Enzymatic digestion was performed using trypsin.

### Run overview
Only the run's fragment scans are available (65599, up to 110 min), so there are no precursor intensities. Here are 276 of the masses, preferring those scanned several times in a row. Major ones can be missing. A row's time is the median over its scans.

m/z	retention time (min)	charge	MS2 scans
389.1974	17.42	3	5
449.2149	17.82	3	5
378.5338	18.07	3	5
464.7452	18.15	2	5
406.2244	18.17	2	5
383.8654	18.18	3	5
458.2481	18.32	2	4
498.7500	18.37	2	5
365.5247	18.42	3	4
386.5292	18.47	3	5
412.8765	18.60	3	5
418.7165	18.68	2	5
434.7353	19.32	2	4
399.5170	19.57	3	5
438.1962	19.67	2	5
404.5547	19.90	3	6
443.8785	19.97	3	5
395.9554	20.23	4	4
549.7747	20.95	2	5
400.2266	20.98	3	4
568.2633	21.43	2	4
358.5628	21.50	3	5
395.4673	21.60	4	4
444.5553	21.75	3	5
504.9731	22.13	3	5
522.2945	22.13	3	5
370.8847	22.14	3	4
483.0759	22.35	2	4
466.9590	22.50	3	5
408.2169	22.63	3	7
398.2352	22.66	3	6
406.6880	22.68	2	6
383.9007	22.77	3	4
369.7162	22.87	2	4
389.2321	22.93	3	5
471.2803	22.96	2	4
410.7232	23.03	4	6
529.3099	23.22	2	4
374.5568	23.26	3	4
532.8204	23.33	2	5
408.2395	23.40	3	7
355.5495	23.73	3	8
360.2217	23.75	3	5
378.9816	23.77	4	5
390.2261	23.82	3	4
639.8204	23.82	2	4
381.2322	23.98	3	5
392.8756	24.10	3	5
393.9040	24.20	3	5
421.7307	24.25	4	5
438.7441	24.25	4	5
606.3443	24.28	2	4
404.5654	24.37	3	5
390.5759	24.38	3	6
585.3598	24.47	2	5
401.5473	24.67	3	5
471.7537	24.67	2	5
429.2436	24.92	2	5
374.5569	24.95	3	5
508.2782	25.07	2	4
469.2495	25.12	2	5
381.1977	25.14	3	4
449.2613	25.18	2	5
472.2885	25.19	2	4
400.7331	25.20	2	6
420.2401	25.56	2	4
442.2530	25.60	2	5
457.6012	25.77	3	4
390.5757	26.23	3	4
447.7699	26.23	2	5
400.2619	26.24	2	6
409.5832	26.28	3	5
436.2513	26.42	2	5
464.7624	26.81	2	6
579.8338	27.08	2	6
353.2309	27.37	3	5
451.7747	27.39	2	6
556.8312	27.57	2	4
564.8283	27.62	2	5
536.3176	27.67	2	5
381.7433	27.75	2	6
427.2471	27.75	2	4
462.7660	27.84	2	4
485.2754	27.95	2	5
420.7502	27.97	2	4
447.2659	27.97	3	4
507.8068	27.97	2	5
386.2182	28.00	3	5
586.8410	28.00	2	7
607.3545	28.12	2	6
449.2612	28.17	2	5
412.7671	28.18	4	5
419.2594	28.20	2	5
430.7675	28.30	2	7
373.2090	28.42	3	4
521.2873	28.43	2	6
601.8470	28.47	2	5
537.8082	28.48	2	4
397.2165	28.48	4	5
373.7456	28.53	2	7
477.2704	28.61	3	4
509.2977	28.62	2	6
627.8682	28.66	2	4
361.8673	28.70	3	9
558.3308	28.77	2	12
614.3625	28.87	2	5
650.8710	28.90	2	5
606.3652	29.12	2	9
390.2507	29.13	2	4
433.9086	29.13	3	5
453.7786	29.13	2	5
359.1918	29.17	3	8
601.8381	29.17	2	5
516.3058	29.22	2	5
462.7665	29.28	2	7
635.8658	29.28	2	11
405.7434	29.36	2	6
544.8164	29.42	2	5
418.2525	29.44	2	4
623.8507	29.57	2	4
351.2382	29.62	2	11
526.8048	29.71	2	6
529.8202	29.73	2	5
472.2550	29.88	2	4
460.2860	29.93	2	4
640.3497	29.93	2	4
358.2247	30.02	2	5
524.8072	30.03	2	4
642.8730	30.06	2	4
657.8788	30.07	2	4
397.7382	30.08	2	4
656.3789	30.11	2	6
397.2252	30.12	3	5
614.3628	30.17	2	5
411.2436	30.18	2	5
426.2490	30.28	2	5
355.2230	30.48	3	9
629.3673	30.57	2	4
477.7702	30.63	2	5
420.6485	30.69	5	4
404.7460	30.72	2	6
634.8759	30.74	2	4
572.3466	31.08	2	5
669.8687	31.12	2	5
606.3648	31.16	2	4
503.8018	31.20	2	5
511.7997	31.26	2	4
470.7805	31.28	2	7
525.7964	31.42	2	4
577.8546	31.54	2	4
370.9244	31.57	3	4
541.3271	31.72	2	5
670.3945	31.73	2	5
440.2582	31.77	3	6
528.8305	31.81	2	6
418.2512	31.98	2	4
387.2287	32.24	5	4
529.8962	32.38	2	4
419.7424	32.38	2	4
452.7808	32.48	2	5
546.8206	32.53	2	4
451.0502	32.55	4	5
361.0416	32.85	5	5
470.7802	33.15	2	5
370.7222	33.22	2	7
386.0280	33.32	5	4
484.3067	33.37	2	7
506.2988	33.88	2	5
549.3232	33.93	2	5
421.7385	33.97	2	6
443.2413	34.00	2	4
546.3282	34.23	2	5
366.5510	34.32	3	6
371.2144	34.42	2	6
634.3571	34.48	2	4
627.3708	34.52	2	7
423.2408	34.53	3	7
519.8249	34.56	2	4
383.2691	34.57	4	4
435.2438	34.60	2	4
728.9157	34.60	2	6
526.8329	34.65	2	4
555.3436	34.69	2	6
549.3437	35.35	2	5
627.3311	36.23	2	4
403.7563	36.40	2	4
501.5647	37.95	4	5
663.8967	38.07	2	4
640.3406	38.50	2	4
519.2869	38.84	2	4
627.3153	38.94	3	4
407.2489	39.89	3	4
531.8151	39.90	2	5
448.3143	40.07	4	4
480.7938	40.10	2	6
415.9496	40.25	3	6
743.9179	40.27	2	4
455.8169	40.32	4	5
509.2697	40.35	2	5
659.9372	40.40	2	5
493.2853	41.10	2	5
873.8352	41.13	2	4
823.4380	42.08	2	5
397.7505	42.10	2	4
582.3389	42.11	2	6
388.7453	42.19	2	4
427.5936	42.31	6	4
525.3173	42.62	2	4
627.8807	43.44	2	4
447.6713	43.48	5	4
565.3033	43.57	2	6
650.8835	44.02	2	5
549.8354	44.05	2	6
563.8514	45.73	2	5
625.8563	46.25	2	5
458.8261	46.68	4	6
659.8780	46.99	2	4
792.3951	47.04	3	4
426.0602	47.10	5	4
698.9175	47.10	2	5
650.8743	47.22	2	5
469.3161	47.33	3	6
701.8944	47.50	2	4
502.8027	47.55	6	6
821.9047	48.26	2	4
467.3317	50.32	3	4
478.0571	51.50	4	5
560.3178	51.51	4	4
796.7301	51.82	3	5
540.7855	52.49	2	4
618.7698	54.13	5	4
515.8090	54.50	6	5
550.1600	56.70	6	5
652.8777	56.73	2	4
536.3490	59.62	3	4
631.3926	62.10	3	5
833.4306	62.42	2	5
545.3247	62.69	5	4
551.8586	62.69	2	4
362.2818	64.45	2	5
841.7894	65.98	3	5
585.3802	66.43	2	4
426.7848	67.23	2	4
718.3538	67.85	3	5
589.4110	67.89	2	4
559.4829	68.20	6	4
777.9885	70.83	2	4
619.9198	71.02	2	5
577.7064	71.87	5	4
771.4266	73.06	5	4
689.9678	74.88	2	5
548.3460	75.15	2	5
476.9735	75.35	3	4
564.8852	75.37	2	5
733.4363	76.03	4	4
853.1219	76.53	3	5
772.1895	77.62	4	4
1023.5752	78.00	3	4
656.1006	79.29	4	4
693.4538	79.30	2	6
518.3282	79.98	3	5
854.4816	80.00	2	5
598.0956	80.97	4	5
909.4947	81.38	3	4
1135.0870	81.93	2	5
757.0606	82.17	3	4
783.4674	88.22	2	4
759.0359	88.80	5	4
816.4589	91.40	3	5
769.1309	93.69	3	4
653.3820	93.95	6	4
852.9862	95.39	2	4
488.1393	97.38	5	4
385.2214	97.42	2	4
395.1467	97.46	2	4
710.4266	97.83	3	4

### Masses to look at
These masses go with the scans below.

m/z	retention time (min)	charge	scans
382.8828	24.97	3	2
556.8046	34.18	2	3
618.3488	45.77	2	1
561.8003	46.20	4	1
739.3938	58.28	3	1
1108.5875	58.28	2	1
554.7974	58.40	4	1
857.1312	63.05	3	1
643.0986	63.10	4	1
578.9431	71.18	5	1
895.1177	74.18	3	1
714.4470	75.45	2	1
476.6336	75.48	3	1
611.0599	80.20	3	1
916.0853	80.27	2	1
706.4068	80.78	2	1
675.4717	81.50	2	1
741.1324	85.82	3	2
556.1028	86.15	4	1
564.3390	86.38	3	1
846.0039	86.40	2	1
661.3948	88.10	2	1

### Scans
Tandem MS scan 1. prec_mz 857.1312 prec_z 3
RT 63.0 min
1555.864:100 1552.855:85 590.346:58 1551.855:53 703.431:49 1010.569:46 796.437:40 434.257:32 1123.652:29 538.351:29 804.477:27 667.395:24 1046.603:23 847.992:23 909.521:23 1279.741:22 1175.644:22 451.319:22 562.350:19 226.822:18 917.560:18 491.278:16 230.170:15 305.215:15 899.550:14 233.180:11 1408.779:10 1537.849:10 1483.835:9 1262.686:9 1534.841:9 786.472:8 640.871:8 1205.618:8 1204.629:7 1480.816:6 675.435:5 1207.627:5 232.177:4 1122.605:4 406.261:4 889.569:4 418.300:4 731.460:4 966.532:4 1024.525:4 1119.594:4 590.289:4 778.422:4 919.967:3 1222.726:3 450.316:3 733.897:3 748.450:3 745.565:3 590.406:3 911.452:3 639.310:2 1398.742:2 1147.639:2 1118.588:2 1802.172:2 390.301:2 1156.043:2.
Fragment assignments: 451.319 is y1 +K[TMTpro], 748.450 is y4 +PEA, 640.871 is y9(2+), 733.897 is y11(2+) +AD, 919.967 is y14(2+) +QED, 418.300 is b1 +[TMTpro]-L, 731.460 is b4 +VVD, 911.452 is b14(2+), 1024.525 is b16(2+) +PE, 390.301 is a1, 305.215 is tag ion
Assignment: [TMTpro]-LVVDQEDADGRFATPEAK[TMTpro]
Certainty: fairly high, 90%
Other possibilities: -
Likely co-fragmented peptide: [TMTpro]-EGVITIEESK[TMTpro] [z=2] - 491.278 is b2, 538.351 is y2, 590.346 is b3, 667.395 is y3, 703.431 is b4, 796.437 is y4, 804.477 is b5, 909.521 is y5, 917.560 is b6, 1010.569 is y6, 1046.603 is b7, 1123.652 is y7, 1175.644 is b8, 1222.726 is y8, 1262.686 is b9, 1279.741 is y9

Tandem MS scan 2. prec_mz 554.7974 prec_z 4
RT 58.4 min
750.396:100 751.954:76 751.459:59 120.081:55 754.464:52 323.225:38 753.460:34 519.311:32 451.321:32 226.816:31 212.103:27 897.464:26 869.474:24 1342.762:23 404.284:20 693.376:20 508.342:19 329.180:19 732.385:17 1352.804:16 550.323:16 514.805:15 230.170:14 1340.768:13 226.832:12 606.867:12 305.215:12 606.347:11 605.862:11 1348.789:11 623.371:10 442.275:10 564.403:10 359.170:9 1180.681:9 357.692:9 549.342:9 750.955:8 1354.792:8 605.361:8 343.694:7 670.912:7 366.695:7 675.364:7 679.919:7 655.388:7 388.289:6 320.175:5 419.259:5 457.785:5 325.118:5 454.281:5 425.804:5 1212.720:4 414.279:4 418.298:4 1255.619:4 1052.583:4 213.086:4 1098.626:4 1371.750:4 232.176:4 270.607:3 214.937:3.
Fragment assignments: 451.321 is y1 +K[TMTpro], 508.342 is y2 +G, 623.371 is y3 +D, 404.284 is b1 +[TMTpro]-V, 519.311 is b2 +D, 606.347 is b3 +S, 693.376 is b4 +S, 750.396 is b5 +G, 897.464 is b6 +F, 1255.619 is b9 +QTE, 605.361 is y3-H2O, 675.364 is b4-H2O, 732.385 is b5-H2O, 869.474 is a6, 120.081 is imm(F), 305.215 is tag ion
Assignment: [TMTpro]-VDSSGFQTEPVAADGK[TMTpro]
Certainty: high, 99%
Other possibilities: -

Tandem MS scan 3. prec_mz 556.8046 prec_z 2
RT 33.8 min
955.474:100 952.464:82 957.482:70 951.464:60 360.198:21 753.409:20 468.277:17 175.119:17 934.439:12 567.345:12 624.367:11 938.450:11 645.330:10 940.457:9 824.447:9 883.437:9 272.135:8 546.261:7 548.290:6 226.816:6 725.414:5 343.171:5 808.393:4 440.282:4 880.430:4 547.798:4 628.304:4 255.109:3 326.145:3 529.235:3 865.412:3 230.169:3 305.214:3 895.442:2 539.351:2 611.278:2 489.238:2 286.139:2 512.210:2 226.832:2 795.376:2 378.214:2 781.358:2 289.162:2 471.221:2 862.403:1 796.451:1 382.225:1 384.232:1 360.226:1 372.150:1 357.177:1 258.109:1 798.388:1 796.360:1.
Fragment assignments: 175.119 is y1 +R, 289.162 is y2 +N, 360.198 is y3 +A, 489.238 is y4 +E, 546.261 is y5 +G, 645.330 is y6 +V, 468.277 is b1 +[TMTpro]-Y, 567.345 is b2 +V, 624.367 is b3 +G, 753.409 is b4 +E, 824.447 is b5 +A, 272.135 is y2-NH3, 343.171 is y3-NH3, 529.235 is y5-NH3, 628.304 is y6-NH3, 440.282 is a1, 539.351 is a2, 725.414 is a4, 796.451 is a5, 547.798 is precursor-H2O(2+), 548.290 is precursor-NH3(2+), 258.109 is int. GEA, 286.139 is int. VGE, 357.177 is int. VGEA, 372.150 is int. GEAN, 305.214 is tag ion
Assignment: [TMTpro]-YVGEANR
Certainty: high, 99%
Other possibilities: -

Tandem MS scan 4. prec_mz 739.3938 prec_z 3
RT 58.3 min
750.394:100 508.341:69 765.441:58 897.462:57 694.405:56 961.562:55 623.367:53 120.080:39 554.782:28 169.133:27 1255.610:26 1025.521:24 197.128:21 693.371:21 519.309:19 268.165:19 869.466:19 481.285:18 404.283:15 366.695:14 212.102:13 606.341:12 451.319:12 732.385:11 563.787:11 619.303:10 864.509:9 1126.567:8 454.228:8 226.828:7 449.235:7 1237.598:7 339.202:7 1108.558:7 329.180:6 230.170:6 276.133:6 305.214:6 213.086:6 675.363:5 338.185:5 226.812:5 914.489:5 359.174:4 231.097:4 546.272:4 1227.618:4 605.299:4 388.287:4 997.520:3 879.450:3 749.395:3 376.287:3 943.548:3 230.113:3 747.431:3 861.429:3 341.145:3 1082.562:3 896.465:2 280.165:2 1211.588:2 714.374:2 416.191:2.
Same neutral mass as scan 2, in a different charge state and at about the same time. Shared peaks include scan 2's b3, b4, b5, b6, b9, y1, y2 and y3.
Fragment assignments: 451.319 is y1 +K[TMTpro], 508.341 is y2 +G, 623.367 is y3 +D, 694.405 is y4 +A, 765.441 is y5 +A, 864.509 is y6 +V, 961.562 is y7 +P, 481.285 is y7(2+), 404.283 is b1 +[TMTpro]-V, 519.309 is b2 +D, 606.341 is b3 +S, 693.371 is b4 +S, 750.394 is b5 +G, 897.462 is b6 +F, 1025.521 is b7 +Q, 1126.567 is b8 +T, 1255.610 is b9 +E, 747.431 is y5-H2O, 943.548 is y7-H2O, 675.363 is b4-H2O, 732.385 is b5-H2O, 879.450 is b6-H2O, 1108.558 is b8-H2O, 1237.598 is b9-H2O, 376.287 is a1, 869.466 is a6, 997.520 is a7, 1227.618 is a9, 169.133 is int. PV-CO, 197.128 is int. PV, 212.102 is int. QT-H2O, 213.086 is int. TE-H2O, 230.113 is int. QT, 231.097 is int. TE, 268.165 is int. PVA, 276.133 is int. FQ, 339.202 is int. PVAA, 454.228 is int. PVAAD, 120.080 is imm(F), 305.214 is tag ion
Assignment: [TMTpro]-VDSSGFQTEPVAADGK[TMTpro]
Certainty: high, 99%
Other possibilities: -

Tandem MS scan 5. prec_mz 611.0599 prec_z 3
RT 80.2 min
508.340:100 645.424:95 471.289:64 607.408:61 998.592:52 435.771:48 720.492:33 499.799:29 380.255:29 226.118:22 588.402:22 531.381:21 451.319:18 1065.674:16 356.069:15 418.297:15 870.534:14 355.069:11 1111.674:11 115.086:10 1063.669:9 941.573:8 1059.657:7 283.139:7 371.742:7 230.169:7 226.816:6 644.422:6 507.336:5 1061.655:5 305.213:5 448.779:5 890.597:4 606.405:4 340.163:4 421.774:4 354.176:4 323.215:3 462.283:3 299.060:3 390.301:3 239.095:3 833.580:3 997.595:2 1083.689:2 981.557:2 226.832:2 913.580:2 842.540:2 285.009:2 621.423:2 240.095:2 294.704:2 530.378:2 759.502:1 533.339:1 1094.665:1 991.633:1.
Fragment assignments: 451.319 is y1 +K[TMTpro], 508.340 is y2 +G, 607.408 is y3 +V, 720.492 is y4 +I, 833.580 is y5 +I, 890.597 is y6 +G, 418.297 is b1 +[TMTpro]-L, 531.381 is b2 +L, 588.402 is b3 +G, 645.424 is b4 +G, 870.534 is b6 +PQ, 941.573 is b7 +A, 998.592 is b8 +G, 1111.674 is b9 +I, 981.557 is b8-NH3, 390.301 is a1, 842.540 is a6, 913.580 is a7, 1083.689 is a9, 226.118 is int. PQ, 283.139 is int. GPQ, 340.163 is int. GGPQ, 354.176 is int. GPQA, 305.213 is tag ion
Assignment: [TMTpro]-LLGGPQAGIIVGK[TMTpro]
Certainty: high, 99%
Other possibilities: -

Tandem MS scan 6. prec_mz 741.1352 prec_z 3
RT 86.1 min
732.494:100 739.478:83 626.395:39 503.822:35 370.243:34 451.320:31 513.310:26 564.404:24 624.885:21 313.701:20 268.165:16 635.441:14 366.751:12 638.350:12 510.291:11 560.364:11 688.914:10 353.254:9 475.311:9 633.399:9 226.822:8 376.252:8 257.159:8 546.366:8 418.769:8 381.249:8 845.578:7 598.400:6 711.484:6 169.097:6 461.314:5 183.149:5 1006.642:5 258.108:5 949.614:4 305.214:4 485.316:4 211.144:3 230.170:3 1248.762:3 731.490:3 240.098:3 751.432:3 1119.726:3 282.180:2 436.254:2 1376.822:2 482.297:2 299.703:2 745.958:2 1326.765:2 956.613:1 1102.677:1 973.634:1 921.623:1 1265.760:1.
Fragment assignments: 451.320 is y1 +K[TMTpro], 564.404 is y2 +L, 635.441 is y3 +A, 732.494 is y4 +P, 366.751 is y4(2+), 845.578 is y5 +L, 973.634 is y6 +Q, 1102.677 is y7 +E, 376.252 is b1 +[TMTpro]-A, 513.310 is b2 +H, 257.159 is b2(2+), 626.395 is b3 +L, 313.701 is b3(2+), 739.478 is b4 +L, 370.243 is b4(2+), 418.769 is b5(2+) +P, 949.614 is b6 +L, 475.311 is b6(2+), 1006.642 is b7 +G, 503.822 is b7(2+), 1119.726 is b8 +I, 560.364 is b8(2+), 1248.762 is b9 +E, 624.885 is b9(2+), 1376.822 is b10 +Q, 688.914 is b10(2+), 956.613 is y6-NH3, 485.316 is a2, 598.400 is a3, 711.484 is a4, 921.623 is a6, 169.097 is int. PA, 183.149 is int. LP-CO, 211.144 is int. LP, 240.098 is int. EQ-H2O, 258.108 is int. EQ, 268.165 is int. PLG, 282.180 is int. LPA, 381.249 is int. LPLG, 510.291 is int. PLGIE, 638.350 is int. PLGIEQ, 305.214 is tag ion
Assignment: [TMTpro]-AHLLPLGIEQLPALK[TMTpro]
Certainty: high, 99%
Other possibilities: -

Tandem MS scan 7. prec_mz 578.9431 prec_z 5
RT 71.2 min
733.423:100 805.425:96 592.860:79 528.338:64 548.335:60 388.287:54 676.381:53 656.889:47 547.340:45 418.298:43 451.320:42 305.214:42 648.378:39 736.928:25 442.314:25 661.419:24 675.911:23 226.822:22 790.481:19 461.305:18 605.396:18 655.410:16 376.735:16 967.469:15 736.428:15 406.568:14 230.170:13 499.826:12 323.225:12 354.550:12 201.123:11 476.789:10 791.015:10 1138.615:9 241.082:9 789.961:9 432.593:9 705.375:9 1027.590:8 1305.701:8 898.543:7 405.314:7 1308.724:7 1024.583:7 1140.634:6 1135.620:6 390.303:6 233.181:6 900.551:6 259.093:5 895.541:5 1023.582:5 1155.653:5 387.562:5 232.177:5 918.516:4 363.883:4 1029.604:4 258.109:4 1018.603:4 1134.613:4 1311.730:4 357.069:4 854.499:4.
Fragment assignments: 451.320 is y1 +K[TMTpro], 442.314 is y2(2+) +K[TMTpro], 499.826 is y3(2+) +D, 528.338 is y4(2+) +G, 592.860 is y5(2+) +E, 656.889 is y6(2+) +Q, 418.298 is b1 +[TMTpro]-L, 547.340 is b2 +E, 676.381 is b3 +E, 805.425 is b4 +E, 918.516 is b5 +I, 675.911 is b6(2+) +K[TMTpro], 733.423 is b7(2+) +D, 789.961 is b8(2+) +L, 390.303 is a1, 241.082 is int. EE-H2O, 258.109 is int. QE, 259.093 is int. EE, 548.335 is int. K[TMTpro]D, 661.419 is int. IK[TMTpro]D, 305.214 is tag ion
Assignment: [TMTpro]-LEEEIK[TMTpro]DLQEGDK[TMTpro]K[TMTpro]
Certainty: high, 99%
Other possibilities: -

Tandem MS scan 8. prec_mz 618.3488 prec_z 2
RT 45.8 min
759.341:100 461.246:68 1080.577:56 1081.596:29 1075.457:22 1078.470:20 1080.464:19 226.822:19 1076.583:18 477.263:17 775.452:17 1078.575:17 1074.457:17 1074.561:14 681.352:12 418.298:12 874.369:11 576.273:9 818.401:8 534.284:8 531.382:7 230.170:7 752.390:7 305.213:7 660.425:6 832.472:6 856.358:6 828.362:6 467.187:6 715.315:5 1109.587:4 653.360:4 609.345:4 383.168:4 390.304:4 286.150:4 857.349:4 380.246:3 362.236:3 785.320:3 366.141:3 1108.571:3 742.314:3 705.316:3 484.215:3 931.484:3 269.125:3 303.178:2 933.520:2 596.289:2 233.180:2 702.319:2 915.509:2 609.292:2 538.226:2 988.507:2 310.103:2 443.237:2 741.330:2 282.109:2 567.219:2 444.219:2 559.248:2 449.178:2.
Fragment assignments: 303.178 is y2 +QR, 461.246 is y4 +GT, 576.273 is y5 +D, 705.316 is y6 +E, 818.401 is y7 +I, 418.298 is b1 +[TMTpro]-L, 531.382 is b2 +I, 660.425 is b3 +E, 775.452 is b4 +D, 832.472 is b5 +G, 933.520 is b6 +T, 286.150 is y2-NH3, 443.237 is y4-H2O, 444.219 is y4-NH3, 559.248 is y5-NH3, 915.509 is b6-H2O, 390.304 is a1, 609.345 is precursor-H2O(2+), 305.213 is tag ion
Assignment: [TMTpro]-LIEDGTQR
Certainty: high, 99%
Other possibilities: -

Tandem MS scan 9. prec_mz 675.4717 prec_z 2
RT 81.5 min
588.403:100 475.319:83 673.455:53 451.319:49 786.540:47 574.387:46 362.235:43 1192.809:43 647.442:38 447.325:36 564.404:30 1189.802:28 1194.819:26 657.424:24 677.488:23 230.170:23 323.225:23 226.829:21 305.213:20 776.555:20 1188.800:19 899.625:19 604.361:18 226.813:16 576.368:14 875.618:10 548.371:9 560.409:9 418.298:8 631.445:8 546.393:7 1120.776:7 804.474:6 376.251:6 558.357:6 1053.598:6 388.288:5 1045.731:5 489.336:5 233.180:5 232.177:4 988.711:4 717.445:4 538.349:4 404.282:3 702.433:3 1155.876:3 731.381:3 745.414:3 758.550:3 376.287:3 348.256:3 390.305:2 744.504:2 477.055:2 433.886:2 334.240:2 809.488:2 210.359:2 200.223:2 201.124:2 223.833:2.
Fragment assignments: 451.319 is y1 +K[TMTpro], 564.404 is y2 +L, 677.488 is y3 +L, 376.251 is b1 +[TMTpro]-A, 489.336 is b2 +L, 673.455 is b4 +AL, 786.540 is b5 +L, 899.625 is b6 +L, 546.393 is y2-H2O, 348.256 is a1, 758.550 is a5, 305.213 is tag ion
Assignment: [TMTpro]-ALALLLK[TMTpro]
Certainty: very low, 35%
Other possibilities: [TMTpro]-AIALLIK[TMTpro] - very low, 5%
The I/L forms fit the peaks equally well.

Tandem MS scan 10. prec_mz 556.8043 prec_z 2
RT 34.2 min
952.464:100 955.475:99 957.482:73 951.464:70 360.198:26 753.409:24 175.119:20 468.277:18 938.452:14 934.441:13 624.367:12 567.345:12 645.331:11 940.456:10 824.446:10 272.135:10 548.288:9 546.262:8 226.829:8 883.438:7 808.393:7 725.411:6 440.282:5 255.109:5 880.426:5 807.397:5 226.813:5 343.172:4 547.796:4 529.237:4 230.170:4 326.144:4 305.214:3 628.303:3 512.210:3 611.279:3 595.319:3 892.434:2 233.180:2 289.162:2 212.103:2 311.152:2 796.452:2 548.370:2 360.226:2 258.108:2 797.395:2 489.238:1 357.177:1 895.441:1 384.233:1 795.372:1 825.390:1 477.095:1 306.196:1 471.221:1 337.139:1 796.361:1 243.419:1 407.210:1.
The same precursor as scan 3 and at about the same time. The peaks in common include that scan's b4, b5, y1, y2, y3, y4, y5 and y6.
Fragment assignments: 175.119 is y1 +R, 289.162 is y2 +N, 360.198 is y3 +A, 489.238 is y4 +E, 546.262 is y5 +G, 645.331 is y6 +V, 468.277 is b1 +[TMTpro]-Y, 567.345 is b2 +V, 624.367 is b3 +G, 753.409 is b4 +E, 824.446 is b5 +A, 272.135 is y2-NH3, 343.172 is y3-NH3, 529.237 is y5-NH3, 628.303 is y6-NH3, 440.282 is a1, 725.411 is a4, 796.452 is a5, 547.796 is precursor-H2O(2+), 548.288 is precursor-NH3(2+), 258.108 is int. GEA, 357.177 is int. VGEA, 305.214 is tag ion
Assignment: [TMTpro]-YVGEANR
Certainty: high, 99%
Other possibilities: -

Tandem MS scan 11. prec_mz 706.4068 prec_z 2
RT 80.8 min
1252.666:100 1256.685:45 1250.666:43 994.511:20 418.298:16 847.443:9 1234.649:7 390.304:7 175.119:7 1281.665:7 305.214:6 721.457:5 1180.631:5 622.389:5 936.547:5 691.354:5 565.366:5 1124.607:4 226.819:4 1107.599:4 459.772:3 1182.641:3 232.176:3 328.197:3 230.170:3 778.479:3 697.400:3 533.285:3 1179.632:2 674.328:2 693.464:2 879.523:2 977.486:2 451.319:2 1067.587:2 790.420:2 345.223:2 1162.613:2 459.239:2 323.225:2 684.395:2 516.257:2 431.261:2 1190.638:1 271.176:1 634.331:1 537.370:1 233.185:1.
Fragment assignments: 175.119 is y1 +R, 345.223 is y3 +GL, 533.285 is y5 +GM, 634.331 is y6 +T, 691.354 is y7 +G, 790.420 is y8 +V, 847.443 is y9 +G, 994.511 is y10 +F, 418.298 is b1 +[TMTpro]-L, 565.366 is b2 +F, 622.389 is b3 +G, 721.457 is b4 +V, 778.479 is b5 +G, 879.523 is b6 +T, 936.547 is b7 +G, 1067.587 is b8 +M, 1124.607 is b9 +G, 271.176 is y2-NH3, 328.197 is y3-NH3, 459.239 is y4-NH3, 516.257 is y5-NH3, 674.328 is y7-NH3, 977.486 is y10-NH3, 390.304 is a1, 537.370 is a2, 693.464 is a4, 697.400 is precursor-H2O(2+), 305.214 is tag ion
Assignment: [TMTpro]-LFGVGTGMGLR
Certainty: high, 99%
Other possibilities: -

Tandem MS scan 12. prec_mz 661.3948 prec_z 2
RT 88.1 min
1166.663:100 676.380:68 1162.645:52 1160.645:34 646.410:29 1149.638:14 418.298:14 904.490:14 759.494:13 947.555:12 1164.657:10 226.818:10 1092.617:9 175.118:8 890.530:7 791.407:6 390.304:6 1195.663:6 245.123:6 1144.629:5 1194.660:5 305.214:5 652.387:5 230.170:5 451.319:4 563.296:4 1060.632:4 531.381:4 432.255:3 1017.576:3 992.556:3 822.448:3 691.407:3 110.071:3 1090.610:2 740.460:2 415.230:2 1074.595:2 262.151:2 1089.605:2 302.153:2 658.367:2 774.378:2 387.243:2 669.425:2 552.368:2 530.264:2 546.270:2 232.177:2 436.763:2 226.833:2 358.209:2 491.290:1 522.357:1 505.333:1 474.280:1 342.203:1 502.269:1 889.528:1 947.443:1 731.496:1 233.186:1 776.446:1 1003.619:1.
Fragment assignments: 175.118 is y1 +R, 262.151 is y2 +S, 432.255 is y4 +GL, 563.296 is y5 +M, 676.380 is y6 +I, 791.407 is y7 +D, 904.490 is y8 +L, 418.298 is b1 +[TMTpro]-I, 531.381 is b2 +L, 646.410 is b3 +D, 759.494 is b4 +I, 890.530 is b5 +M, 947.555 is b6 +G, 1060.632 is b7 +L, 245.123 is y2-NH3, 358.209 is y3-NH3, 415.230 is y4-NH3, 546.270 is y5-NH3, 658.367 is y6-H2O, 774.378 is y7-NH3, 390.304 is a1, 731.496 is a4, 652.387 is precursor-H2O(2+), 302.153 is int. IMG, 342.203 is int. LDI, 305.214 is tag ion
Assignment: [TMTpro]-ILDIMGLSR
Certainty: high, 99%
Other possibilities: -

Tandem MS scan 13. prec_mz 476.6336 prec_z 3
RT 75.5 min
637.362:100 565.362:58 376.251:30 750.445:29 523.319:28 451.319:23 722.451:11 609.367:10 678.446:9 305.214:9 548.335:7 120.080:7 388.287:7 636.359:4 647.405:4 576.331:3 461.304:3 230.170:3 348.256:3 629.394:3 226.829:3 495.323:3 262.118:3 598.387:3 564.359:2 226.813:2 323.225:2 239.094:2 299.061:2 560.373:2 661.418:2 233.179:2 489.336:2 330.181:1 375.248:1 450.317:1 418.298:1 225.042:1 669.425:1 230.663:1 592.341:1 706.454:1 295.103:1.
Fragment assignments: 451.319 is y1 +K[TMTpro], 565.362 is y2 +N, 678.446 is y3 +L, 376.251 is b1 +[TMTpro]-A, 523.319 is b2 +F, 637.362 is b3 +N, 750.445 is b4 +L, 548.335 is y2-NH3, 661.418 is y3-NH3, 348.256 is a1, 495.323 is a2, 609.367 is a3, 722.451 is a4, 262.118 is int. FN, 120.080 is imm(F), 305.214 is tag ion
Assignment: [TMTpro]-AFNLLNK[TMTpro]
Certainty: high, 98%
Other possibilities: -

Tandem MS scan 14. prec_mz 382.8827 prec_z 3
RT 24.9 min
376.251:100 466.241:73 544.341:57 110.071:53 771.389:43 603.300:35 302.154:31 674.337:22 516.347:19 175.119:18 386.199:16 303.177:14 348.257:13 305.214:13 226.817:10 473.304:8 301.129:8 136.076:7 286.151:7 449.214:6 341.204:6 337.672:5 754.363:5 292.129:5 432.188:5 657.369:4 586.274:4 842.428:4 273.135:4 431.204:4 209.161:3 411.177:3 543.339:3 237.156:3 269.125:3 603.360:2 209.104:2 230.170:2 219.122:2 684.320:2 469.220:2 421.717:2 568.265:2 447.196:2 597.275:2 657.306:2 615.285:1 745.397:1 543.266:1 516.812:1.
Fragment assignments: 175.119 is y1 +R, 303.177 is y2 +Q, 466.241 is y3 +Y, 603.300 is y4 +H, 302.154 is y4(2+), 674.337 is y5 +A, 337.672 is y5(2+), 771.389 is y6 +P, 386.199 is y6(2+), 376.251 is b1 +[TMTpro]-A, 473.304 is b2 +P, 544.341 is b3 +A, 341.204 is b4(2+) +H, 286.151 is y2-NH3, 449.214 is y3-NH3, 586.274 is y4-NH3, 657.306 is y5-NH3, 754.363 is y6-NH3, 348.257 is a1, 516.347 is a3, 209.104 is int. AH, 273.135 is int. HY-CO, 292.129 is int. YQ, 301.129 is int. HY, 469.220 is int. PAHY, 597.275 is int. PAHYQ, 110.071 is imm(H), 136.076 is imm(Y), 305.214 is tag ion
Assignment: [TMTpro]-APAHYQR
Certainty: high, 99%
Other possibilities: -

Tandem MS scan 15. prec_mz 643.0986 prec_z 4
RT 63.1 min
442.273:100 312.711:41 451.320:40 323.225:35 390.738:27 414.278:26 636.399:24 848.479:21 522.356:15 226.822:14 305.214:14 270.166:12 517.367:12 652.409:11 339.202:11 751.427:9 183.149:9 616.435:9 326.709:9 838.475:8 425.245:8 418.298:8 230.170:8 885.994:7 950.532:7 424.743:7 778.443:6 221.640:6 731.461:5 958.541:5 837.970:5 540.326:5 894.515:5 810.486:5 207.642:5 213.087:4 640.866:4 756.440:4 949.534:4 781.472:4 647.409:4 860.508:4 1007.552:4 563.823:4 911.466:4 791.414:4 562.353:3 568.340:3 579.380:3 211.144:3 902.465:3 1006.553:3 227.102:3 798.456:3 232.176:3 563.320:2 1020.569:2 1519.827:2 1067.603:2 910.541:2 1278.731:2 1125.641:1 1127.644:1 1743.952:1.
Same neutral mass as scan 1, at another charge and at about the same time. Shared peaks include that scan's b1, b4, b14(2+), y1 and y9(2+).
Fragment assignments: 451.320 is y1 +K[TMTpro], 522.356 is y2 +A, 1067.603 is y7, 640.866 is y9(2+) +GR, 791.414 is y12(2+) +DAD, 418.298 is b1 +[TMTpro]-L, 517.367 is b2 +V, 616.435 is b3 +V, 731.461 is b4 +D, 911.466 is b14(2+), 902.465 is b14-H2O(2+), 305.214 is tag ion
Assignment: [TMTpro]-LVVDQEDADGRFATPEAK[TMTpro]
Certainty: high, 99%
Other possibilities: -

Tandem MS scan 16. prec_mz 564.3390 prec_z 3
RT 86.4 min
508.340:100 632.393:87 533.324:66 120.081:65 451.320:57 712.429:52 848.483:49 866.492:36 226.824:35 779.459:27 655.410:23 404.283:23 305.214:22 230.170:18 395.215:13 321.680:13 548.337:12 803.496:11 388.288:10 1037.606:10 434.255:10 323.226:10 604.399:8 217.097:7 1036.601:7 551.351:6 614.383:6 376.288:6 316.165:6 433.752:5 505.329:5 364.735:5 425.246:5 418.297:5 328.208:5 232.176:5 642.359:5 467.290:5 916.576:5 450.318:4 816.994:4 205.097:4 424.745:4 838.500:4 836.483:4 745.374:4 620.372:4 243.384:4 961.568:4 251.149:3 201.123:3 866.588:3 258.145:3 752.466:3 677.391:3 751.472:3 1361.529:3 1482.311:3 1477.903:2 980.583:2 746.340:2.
Fragment assignments: 451.320 is y1 +K[TMTpro], 508.340 is y2 +G, 655.410 is y3 +F, 328.208 is y3(2+), 712.429 is y4 +G, 404.283 is b1 +[TMTpro]-V, 533.324 is b2 +E, 632.393 is b3 +V, 779.459 is b4 +F, 866.492 is b5 +S, 1036.601 is b7 +LG, 614.383 is b3-H2O, 848.483 is b5-H2O, 961.568 is b6-H2O, 376.288 is a1, 505.329 is a2, 604.399 is a3, 838.500 is a5, 201.123 is int. SL, 205.097 is int. GF, 258.145 is int. SLG, 120.081 is imm(F), 305.214 is tag ion
Assignment: [TMTpro]-VEVFSLGFGK[TMTpro]
Certainty: high, 99%
Other possibilities: -

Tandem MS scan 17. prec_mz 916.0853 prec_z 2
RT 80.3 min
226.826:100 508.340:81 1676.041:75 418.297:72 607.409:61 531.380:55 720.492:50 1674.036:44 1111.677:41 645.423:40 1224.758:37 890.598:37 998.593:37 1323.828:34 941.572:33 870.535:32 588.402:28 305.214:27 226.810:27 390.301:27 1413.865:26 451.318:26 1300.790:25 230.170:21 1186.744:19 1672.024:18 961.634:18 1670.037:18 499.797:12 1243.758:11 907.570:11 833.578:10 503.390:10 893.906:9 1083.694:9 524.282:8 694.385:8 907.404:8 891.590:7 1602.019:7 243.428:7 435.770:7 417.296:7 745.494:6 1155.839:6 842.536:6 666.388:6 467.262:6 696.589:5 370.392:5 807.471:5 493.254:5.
The same neutral mass as scan 5, in a different charge state and at about the same time. Recurring here: scan 5's b8, b9, y1, y2, y3, y4, y5 and y6.
Fragment assignments: 451.318 is y1 +K[TMTpro], 508.340 is y2 +G, 607.409 is y3 +V, 720.492 is y4 +I, 833.578 is y5 +I, 890.598 is y6 +G, 961.634 is y7 +A, 1186.744 is y9 +PQ, 1243.758 is y10 +G, 1300.790 is y11 +G, 1413.865 is y12 +L, 418.297 is b1 +[TMTpro]-L, 531.380 is b2 +L, 588.402 is b3 +G, 645.423 is b4 +G, 870.535 is b6 +PQ, 941.572 is b7 +A, 998.593 is b8 +G, 1111.677 is b9 +I, 1224.758 is b10 +I, 1323.828 is b11 +V, 390.301 is a1, 503.390 is a2, 842.536 is a6, 907.570 is precursor-NH3(2+), 467.262 is int. PQAGI, 305.214 is tag ion
Assignment: [TMTpro]-LLGGPQAGIIVGK[TMTpro]
Certainty: high, 99%
Other possibilities: -

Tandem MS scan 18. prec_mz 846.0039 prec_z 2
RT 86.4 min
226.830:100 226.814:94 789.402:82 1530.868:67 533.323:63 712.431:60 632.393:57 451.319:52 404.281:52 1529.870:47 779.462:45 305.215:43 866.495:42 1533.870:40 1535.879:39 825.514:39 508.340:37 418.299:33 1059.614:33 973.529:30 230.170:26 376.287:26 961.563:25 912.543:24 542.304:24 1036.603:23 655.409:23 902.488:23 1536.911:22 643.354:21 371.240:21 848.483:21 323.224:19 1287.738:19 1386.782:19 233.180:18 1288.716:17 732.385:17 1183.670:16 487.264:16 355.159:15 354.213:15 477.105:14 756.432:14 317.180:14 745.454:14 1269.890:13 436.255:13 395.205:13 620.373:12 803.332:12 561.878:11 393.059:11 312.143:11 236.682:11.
Same neutral mass as scan 16, in a different charge state and at about the same time. Shared peaks include that scan's b3, b4, b5, b7, y1, y2, y3 and y4.
Fragment assignments: 451.319 is y1 +K[TMTpro], 508.340 is y2 +G, 655.409 is y3 +F, 712.431 is y4 +G, 825.514 is y5 +L, 912.543 is y6 +S, 1059.614 is y7 +F, 1287.738 is y9 +EV, 404.281 is b1 +[TMTpro]-V, 533.323 is b2 +E, 632.393 is b3 +V, 779.462 is b4 +F, 866.495 is b5 +S, 1036.603 is b7 +LG, 1183.670 is b8 +F, 848.483 is b5-H2O, 961.563 is b6-H2O, 376.287 is a1, 305.215 is tag ion
Assignment: [TMTpro]-VEVFSLGFGK[TMTpro]
Certainty: high, 99%
Other possibilities: -

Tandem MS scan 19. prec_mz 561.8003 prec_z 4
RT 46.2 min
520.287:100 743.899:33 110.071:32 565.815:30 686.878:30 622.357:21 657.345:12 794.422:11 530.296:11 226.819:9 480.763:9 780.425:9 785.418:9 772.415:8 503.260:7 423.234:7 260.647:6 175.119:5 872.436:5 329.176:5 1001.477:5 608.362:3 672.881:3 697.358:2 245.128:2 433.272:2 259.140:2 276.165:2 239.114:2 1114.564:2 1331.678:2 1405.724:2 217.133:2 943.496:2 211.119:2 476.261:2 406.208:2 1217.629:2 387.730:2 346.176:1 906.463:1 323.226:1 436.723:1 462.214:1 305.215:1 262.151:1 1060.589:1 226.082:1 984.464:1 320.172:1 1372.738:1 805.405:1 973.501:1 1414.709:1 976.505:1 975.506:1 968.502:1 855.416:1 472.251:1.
Fragment assignments: 175.119 is y1 +R, 276.165 is y2 +T, 423.234 is y3 +F, 520.287 is y4 +P, 260.647 is y4(2+), 657.345 is y5 +H, 329.176 is y5(2+), 872.436 is y7 +NT, 436.723 is y7(2+), 1001.477 is y8 +E, 1114.564 is y9 +L, 906.463 is y16(2+), 433.272 is b1 +[TMTpro]-Q, 387.730 is b4(2+) +ANR, 480.763 is b6(2+) +GE, 530.296 is b7(2+) +V, 565.815 is b8(2+) +A, 622.357 is b9(2+) +L, 1372.738 is b10 +E, 686.878 is b10(2+), 743.899 is b11(2+) +N, 794.422 is b12(2+) +T, 259.140 is y2-NH3, 406.208 is y3-NH3, 503.260 is y4-NH3, 320.172 is y5-H2O(2+), 855.416 is y7-NH3, 805.405 is y14-NH3(2+), 943.496 is b6-NH3, 472.251 is b6-NH3(2+), 785.418 is b12-H2O(2+), 976.505 is b15-NH3(2+), 211.119 is int. TH-CO, 217.133 is int. PF-CO, 239.114 is int. TH, 245.128 is int. PF, 346.176 is int. PFT, 110.071 is imm(H), 305.215 is tag ion
Assignment: [TMTpro]-QANRGEVALENTHPFTR
Certainty: high, 99%
Other possibilities: -

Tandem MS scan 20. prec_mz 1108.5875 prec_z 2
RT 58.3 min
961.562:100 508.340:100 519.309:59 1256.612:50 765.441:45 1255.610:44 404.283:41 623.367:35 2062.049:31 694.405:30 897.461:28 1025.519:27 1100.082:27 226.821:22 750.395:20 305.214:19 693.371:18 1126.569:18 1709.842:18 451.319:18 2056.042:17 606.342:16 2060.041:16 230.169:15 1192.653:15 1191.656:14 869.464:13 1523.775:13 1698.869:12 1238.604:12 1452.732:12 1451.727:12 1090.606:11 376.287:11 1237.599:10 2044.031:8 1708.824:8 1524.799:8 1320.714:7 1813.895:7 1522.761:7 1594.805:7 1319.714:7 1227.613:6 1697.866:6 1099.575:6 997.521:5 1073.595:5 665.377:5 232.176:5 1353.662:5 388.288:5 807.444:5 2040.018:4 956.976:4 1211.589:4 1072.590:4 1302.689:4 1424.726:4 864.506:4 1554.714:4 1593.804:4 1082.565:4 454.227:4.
The same neutral mass as scan 2, at another charge and at about the same time. Shared peaks include that scan's b3, b4, b5, b6, b9, y1, y2 and y3.
Fragment assignments: 451.319 is y1 +K[TMTpro], 508.340 is y2 +G, 623.367 is y3 +D, 694.405 is y4 +A, 765.441 is y5 +A, 864.506 is y6 +V, 961.562 is y7 +P, 1090.606 is y8 +E, 1191.656 is y9 +T, 1319.714 is y10 +Q, 1697.866 is y14, 404.283 is b1 +[TMTpro]-V, 519.309 is b2 +D, 606.342 is b3 +S, 693.371 is b4 +S, 750.395 is b5 +G, 897.461 is b6 +F, 1025.519 is b7 +Q, 1126.569 is b8 +T, 1255.610 is b9 +E, 1451.727 is b11 +PV, 1522.761 is b12 +A, 1593.804 is b13 +A, 1708.824 is b14 +D, 1072.590 is y8-H2O, 1302.689 is y10-NH3, 1237.599 is b9-H2O, 376.287 is a1, 665.377 is a4, 869.464 is a6, 997.521 is a7, 1227.613 is a9, 1099.575 is precursor-H2O(2+), 1100.082 is precursor-NH3(2+), 454.227 is int. PVAAD, 305.214 is tag ion, 1073.595 is y8-H2O M+1, 1192.653 is y9 M+1, 1238.604 is b9-H2O M+1, 1256.612 is b9 M+1, 1320.714 is y10 M+1, 1452.732 is b11 M+1, 1523.775 is b12 M+1, 1594.805 is b13 M+1
Assignment: [TMTpro]-VDSSGFQTEPVAADGK[TMTpro]
Certainty: high, 99%
Other possibilities: -

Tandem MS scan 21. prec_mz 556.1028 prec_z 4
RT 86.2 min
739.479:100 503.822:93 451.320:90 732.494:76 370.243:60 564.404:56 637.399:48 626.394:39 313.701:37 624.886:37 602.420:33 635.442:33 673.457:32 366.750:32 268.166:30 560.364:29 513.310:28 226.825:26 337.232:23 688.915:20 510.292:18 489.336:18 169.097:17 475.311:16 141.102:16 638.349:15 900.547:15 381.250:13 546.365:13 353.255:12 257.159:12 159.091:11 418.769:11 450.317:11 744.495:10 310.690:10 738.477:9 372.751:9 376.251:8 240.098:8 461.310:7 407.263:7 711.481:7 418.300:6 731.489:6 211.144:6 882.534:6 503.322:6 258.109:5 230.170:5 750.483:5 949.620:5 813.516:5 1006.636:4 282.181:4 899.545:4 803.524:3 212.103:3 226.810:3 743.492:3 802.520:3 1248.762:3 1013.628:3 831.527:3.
The same neutral mass as scan 6, in a different charge state and at about the same time. Shared peaks include scan 6's b9, b9(2+), b10(2+), y1, y2, y3, y4 and y4(2+).
Fragment assignments: 451.320 is y1 +K[TMTpro], 564.404 is y2 +L, 635.442 is y3 +A, 732.494 is y4 +P, 366.750 is y4(2+), 376.251 is b1 +[TMTpro]-A, 513.310 is b2 +H, 257.159 is b2(2+), 626.394 is b3 +L, 313.701 is b3(2+), 739.479 is b4 +L, 370.243 is b4(2+), 418.769 is b5(2+) +P, 949.620 is b6 +L, 475.311 is b6(2+), 1006.636 is b7 +G, 503.822 is b7(2+), 560.364 is b8(2+) +I, 1248.762 is b9 +E, 624.886 is b9(2+), 688.915 is b10(2+) +Q, 711.481 is a4, 141.102 is int. PA-CO, 169.097 is int. PA, 211.144 is int. LP, 240.098 is int. EQ-H2O, 258.109 is int. EQ, 268.166 is int. PLG, 282.181 is int. LPA, 381.250 is int. LPLG, 510.292 is int. PLGIE, 638.349 is int. PLGIEQ
Assignment: [TMTpro]-AHLLPLGIEQLPALK[TMTpro]
Certainty: high, 99%
Other possibilities: -
Likely co-fragmented peptide: [TMTpro]-LAIAASSLWK[TMTpro] [z=3] - 489.336 is b2, 602.420 is b3, 637.399 is y2, 673.457 is b4, 744.495 is b5, 750.483 is y3, 831.527 is b6

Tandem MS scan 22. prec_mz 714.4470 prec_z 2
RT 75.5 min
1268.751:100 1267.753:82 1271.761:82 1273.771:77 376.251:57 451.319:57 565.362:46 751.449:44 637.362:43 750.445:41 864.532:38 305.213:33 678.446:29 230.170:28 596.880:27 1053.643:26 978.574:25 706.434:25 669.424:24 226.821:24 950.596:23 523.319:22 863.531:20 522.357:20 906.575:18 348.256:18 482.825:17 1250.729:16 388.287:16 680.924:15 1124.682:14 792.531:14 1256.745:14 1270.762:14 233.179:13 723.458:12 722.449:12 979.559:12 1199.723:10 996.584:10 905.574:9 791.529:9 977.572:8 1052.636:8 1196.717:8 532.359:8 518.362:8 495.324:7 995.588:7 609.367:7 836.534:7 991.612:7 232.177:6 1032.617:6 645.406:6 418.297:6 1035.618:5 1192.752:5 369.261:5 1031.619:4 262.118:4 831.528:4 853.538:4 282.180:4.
The same neutral mass as scan 13, in a different charge state and at about the same time. Shared peaks include that scan's b1, b2, b3, b4, y1, y2 and y3.
Fragment assignments: 451.319 is y1 +K[TMTpro], 565.362 is y2 +N, 678.446 is y3 +L, 791.529 is y4 +L, 905.574 is y5 +N, 1052.636 is y6 +F, 376.251 is b1 +[TMTpro]-A, 523.319 is b2 +F, 637.362 is b3 +N, 750.445 is b4 +L, 863.531 is b5 +L, 977.572 is b6 +N, 1035.618 is y6-NH3, 348.256 is a1, 495.324 is a2, 609.367 is a3, 722.449 is a4, 305.213 is tag ion
Assignment: [TMTpro]-AFNLLNK[TMTpro]
Certainty: high, 99%
Other possibilities: -

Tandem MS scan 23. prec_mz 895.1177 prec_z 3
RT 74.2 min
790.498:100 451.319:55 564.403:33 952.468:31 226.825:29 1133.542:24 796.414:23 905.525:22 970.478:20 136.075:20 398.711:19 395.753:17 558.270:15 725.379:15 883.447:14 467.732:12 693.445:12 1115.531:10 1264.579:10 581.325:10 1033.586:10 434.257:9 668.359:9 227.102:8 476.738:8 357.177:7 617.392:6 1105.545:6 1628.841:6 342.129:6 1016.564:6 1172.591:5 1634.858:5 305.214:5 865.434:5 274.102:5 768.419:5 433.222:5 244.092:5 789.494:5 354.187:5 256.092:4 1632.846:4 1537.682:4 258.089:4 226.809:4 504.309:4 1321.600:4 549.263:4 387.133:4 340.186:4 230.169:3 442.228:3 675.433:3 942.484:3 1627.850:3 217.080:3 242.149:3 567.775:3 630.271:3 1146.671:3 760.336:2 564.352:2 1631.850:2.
Fragment assignments: 451.319 is y1 +K[TMTpro], 564.403 is y2 +I, 693.445 is y3 +E, 790.498 is y4 +P, 395.753 is y4(2+), 905.525 is y5 +D, 1033.586 is y6 +Q, 1146.671 is y7 +L, 434.257 is b1 +[TMTpro]-E, 581.325 is b2 +F, 668.359 is b3 +S, 725.379 is b4 +G, 796.414 is b5 +A, 883.447 is b6 +S, 970.478 is b7 +S, 1133.542 is b8 +Y, 1264.579 is b9 +M, 1321.600 is b10 +G, 1537.682 is b12 +SE, 675.433 is y3-H2O, 1016.564 is y6-NH3, 865.434 is b6-H2O, 952.468 is b7-H2O, 1115.531 is b8-H2O, 768.419 is a5, 942.484 is a7, 1105.545 is a8, 217.080 is int. SE, 227.102 is int. PE, 242.149 is int. LQ, 244.092 is int. QD, 256.092 is int. GSE-H2O, 274.102 is int. GSE, 340.186 is int. PEI, 342.129 is int. DPE, 357.177 is int. LQD, 136.075 is imm(Y), 305.214 is tag ion
Assignment: [TMTpro]-EFSGASSYMGSELQDPEIK[TMTpro]
Certainty: high, 99%
Other possibilities: -

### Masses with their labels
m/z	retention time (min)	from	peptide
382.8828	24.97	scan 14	[TMTpro]-APAHYQR
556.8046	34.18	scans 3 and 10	[TMTpro]-YVGEANR
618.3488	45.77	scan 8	[TMTpro]-LIEDGTQR
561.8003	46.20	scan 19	[TMTpro]-QANRGEVALENTHPFTR
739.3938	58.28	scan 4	[TMTpro]-VDSSGFQTEPVAADGK[TMTpro]
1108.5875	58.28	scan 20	[TMTpro]-VDSSGFQTEPVAADGK[TMTpro]
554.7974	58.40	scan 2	[TMTpro]-VDSSGFQTEPVAADGK[TMTpro]
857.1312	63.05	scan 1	[TMTpro]-LVVDQEDADGRFATPEAK[TMTpro]
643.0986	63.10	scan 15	[TMTpro]-LVVDQEDADGRFATPEAK[TMTpro]
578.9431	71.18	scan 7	[TMTpro]-LEEEIK[TMTpro]DLQEGDK[TMTpro]K[TMTpro]
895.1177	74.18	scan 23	[TMTpro]-EFSGASSYMGSELQDPEIK[TMTpro]
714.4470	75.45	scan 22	[TMTpro]-AFNLLNK[TMTpro]
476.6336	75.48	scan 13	[TMTpro]-AFNLLNK[TMTpro]
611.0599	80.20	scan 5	[TMTpro]-LLGGPQAGIIVGK[TMTpro]
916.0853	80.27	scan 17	[TMTpro]-LLGGPQAGIIVGK[TMTpro]
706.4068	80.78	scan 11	[TMTpro]-LFGVGTGMGLR
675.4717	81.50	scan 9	[TMTpro]-ALALLLK[TMTpro] (only a guess)
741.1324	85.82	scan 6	[TMTpro]-AHLLPLGIEQLPALK[TMTpro]
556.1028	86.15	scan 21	[TMTpro]-AHLLPLGIEQLPALK[TMTpro]
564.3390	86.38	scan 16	[TMTpro]-VEVFSLGFGK[TMTpro]
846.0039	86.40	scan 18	[TMTpro]-VEVFSLGFGK[TMTpro]
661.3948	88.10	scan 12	[TMTpro]-ILDIMGLSR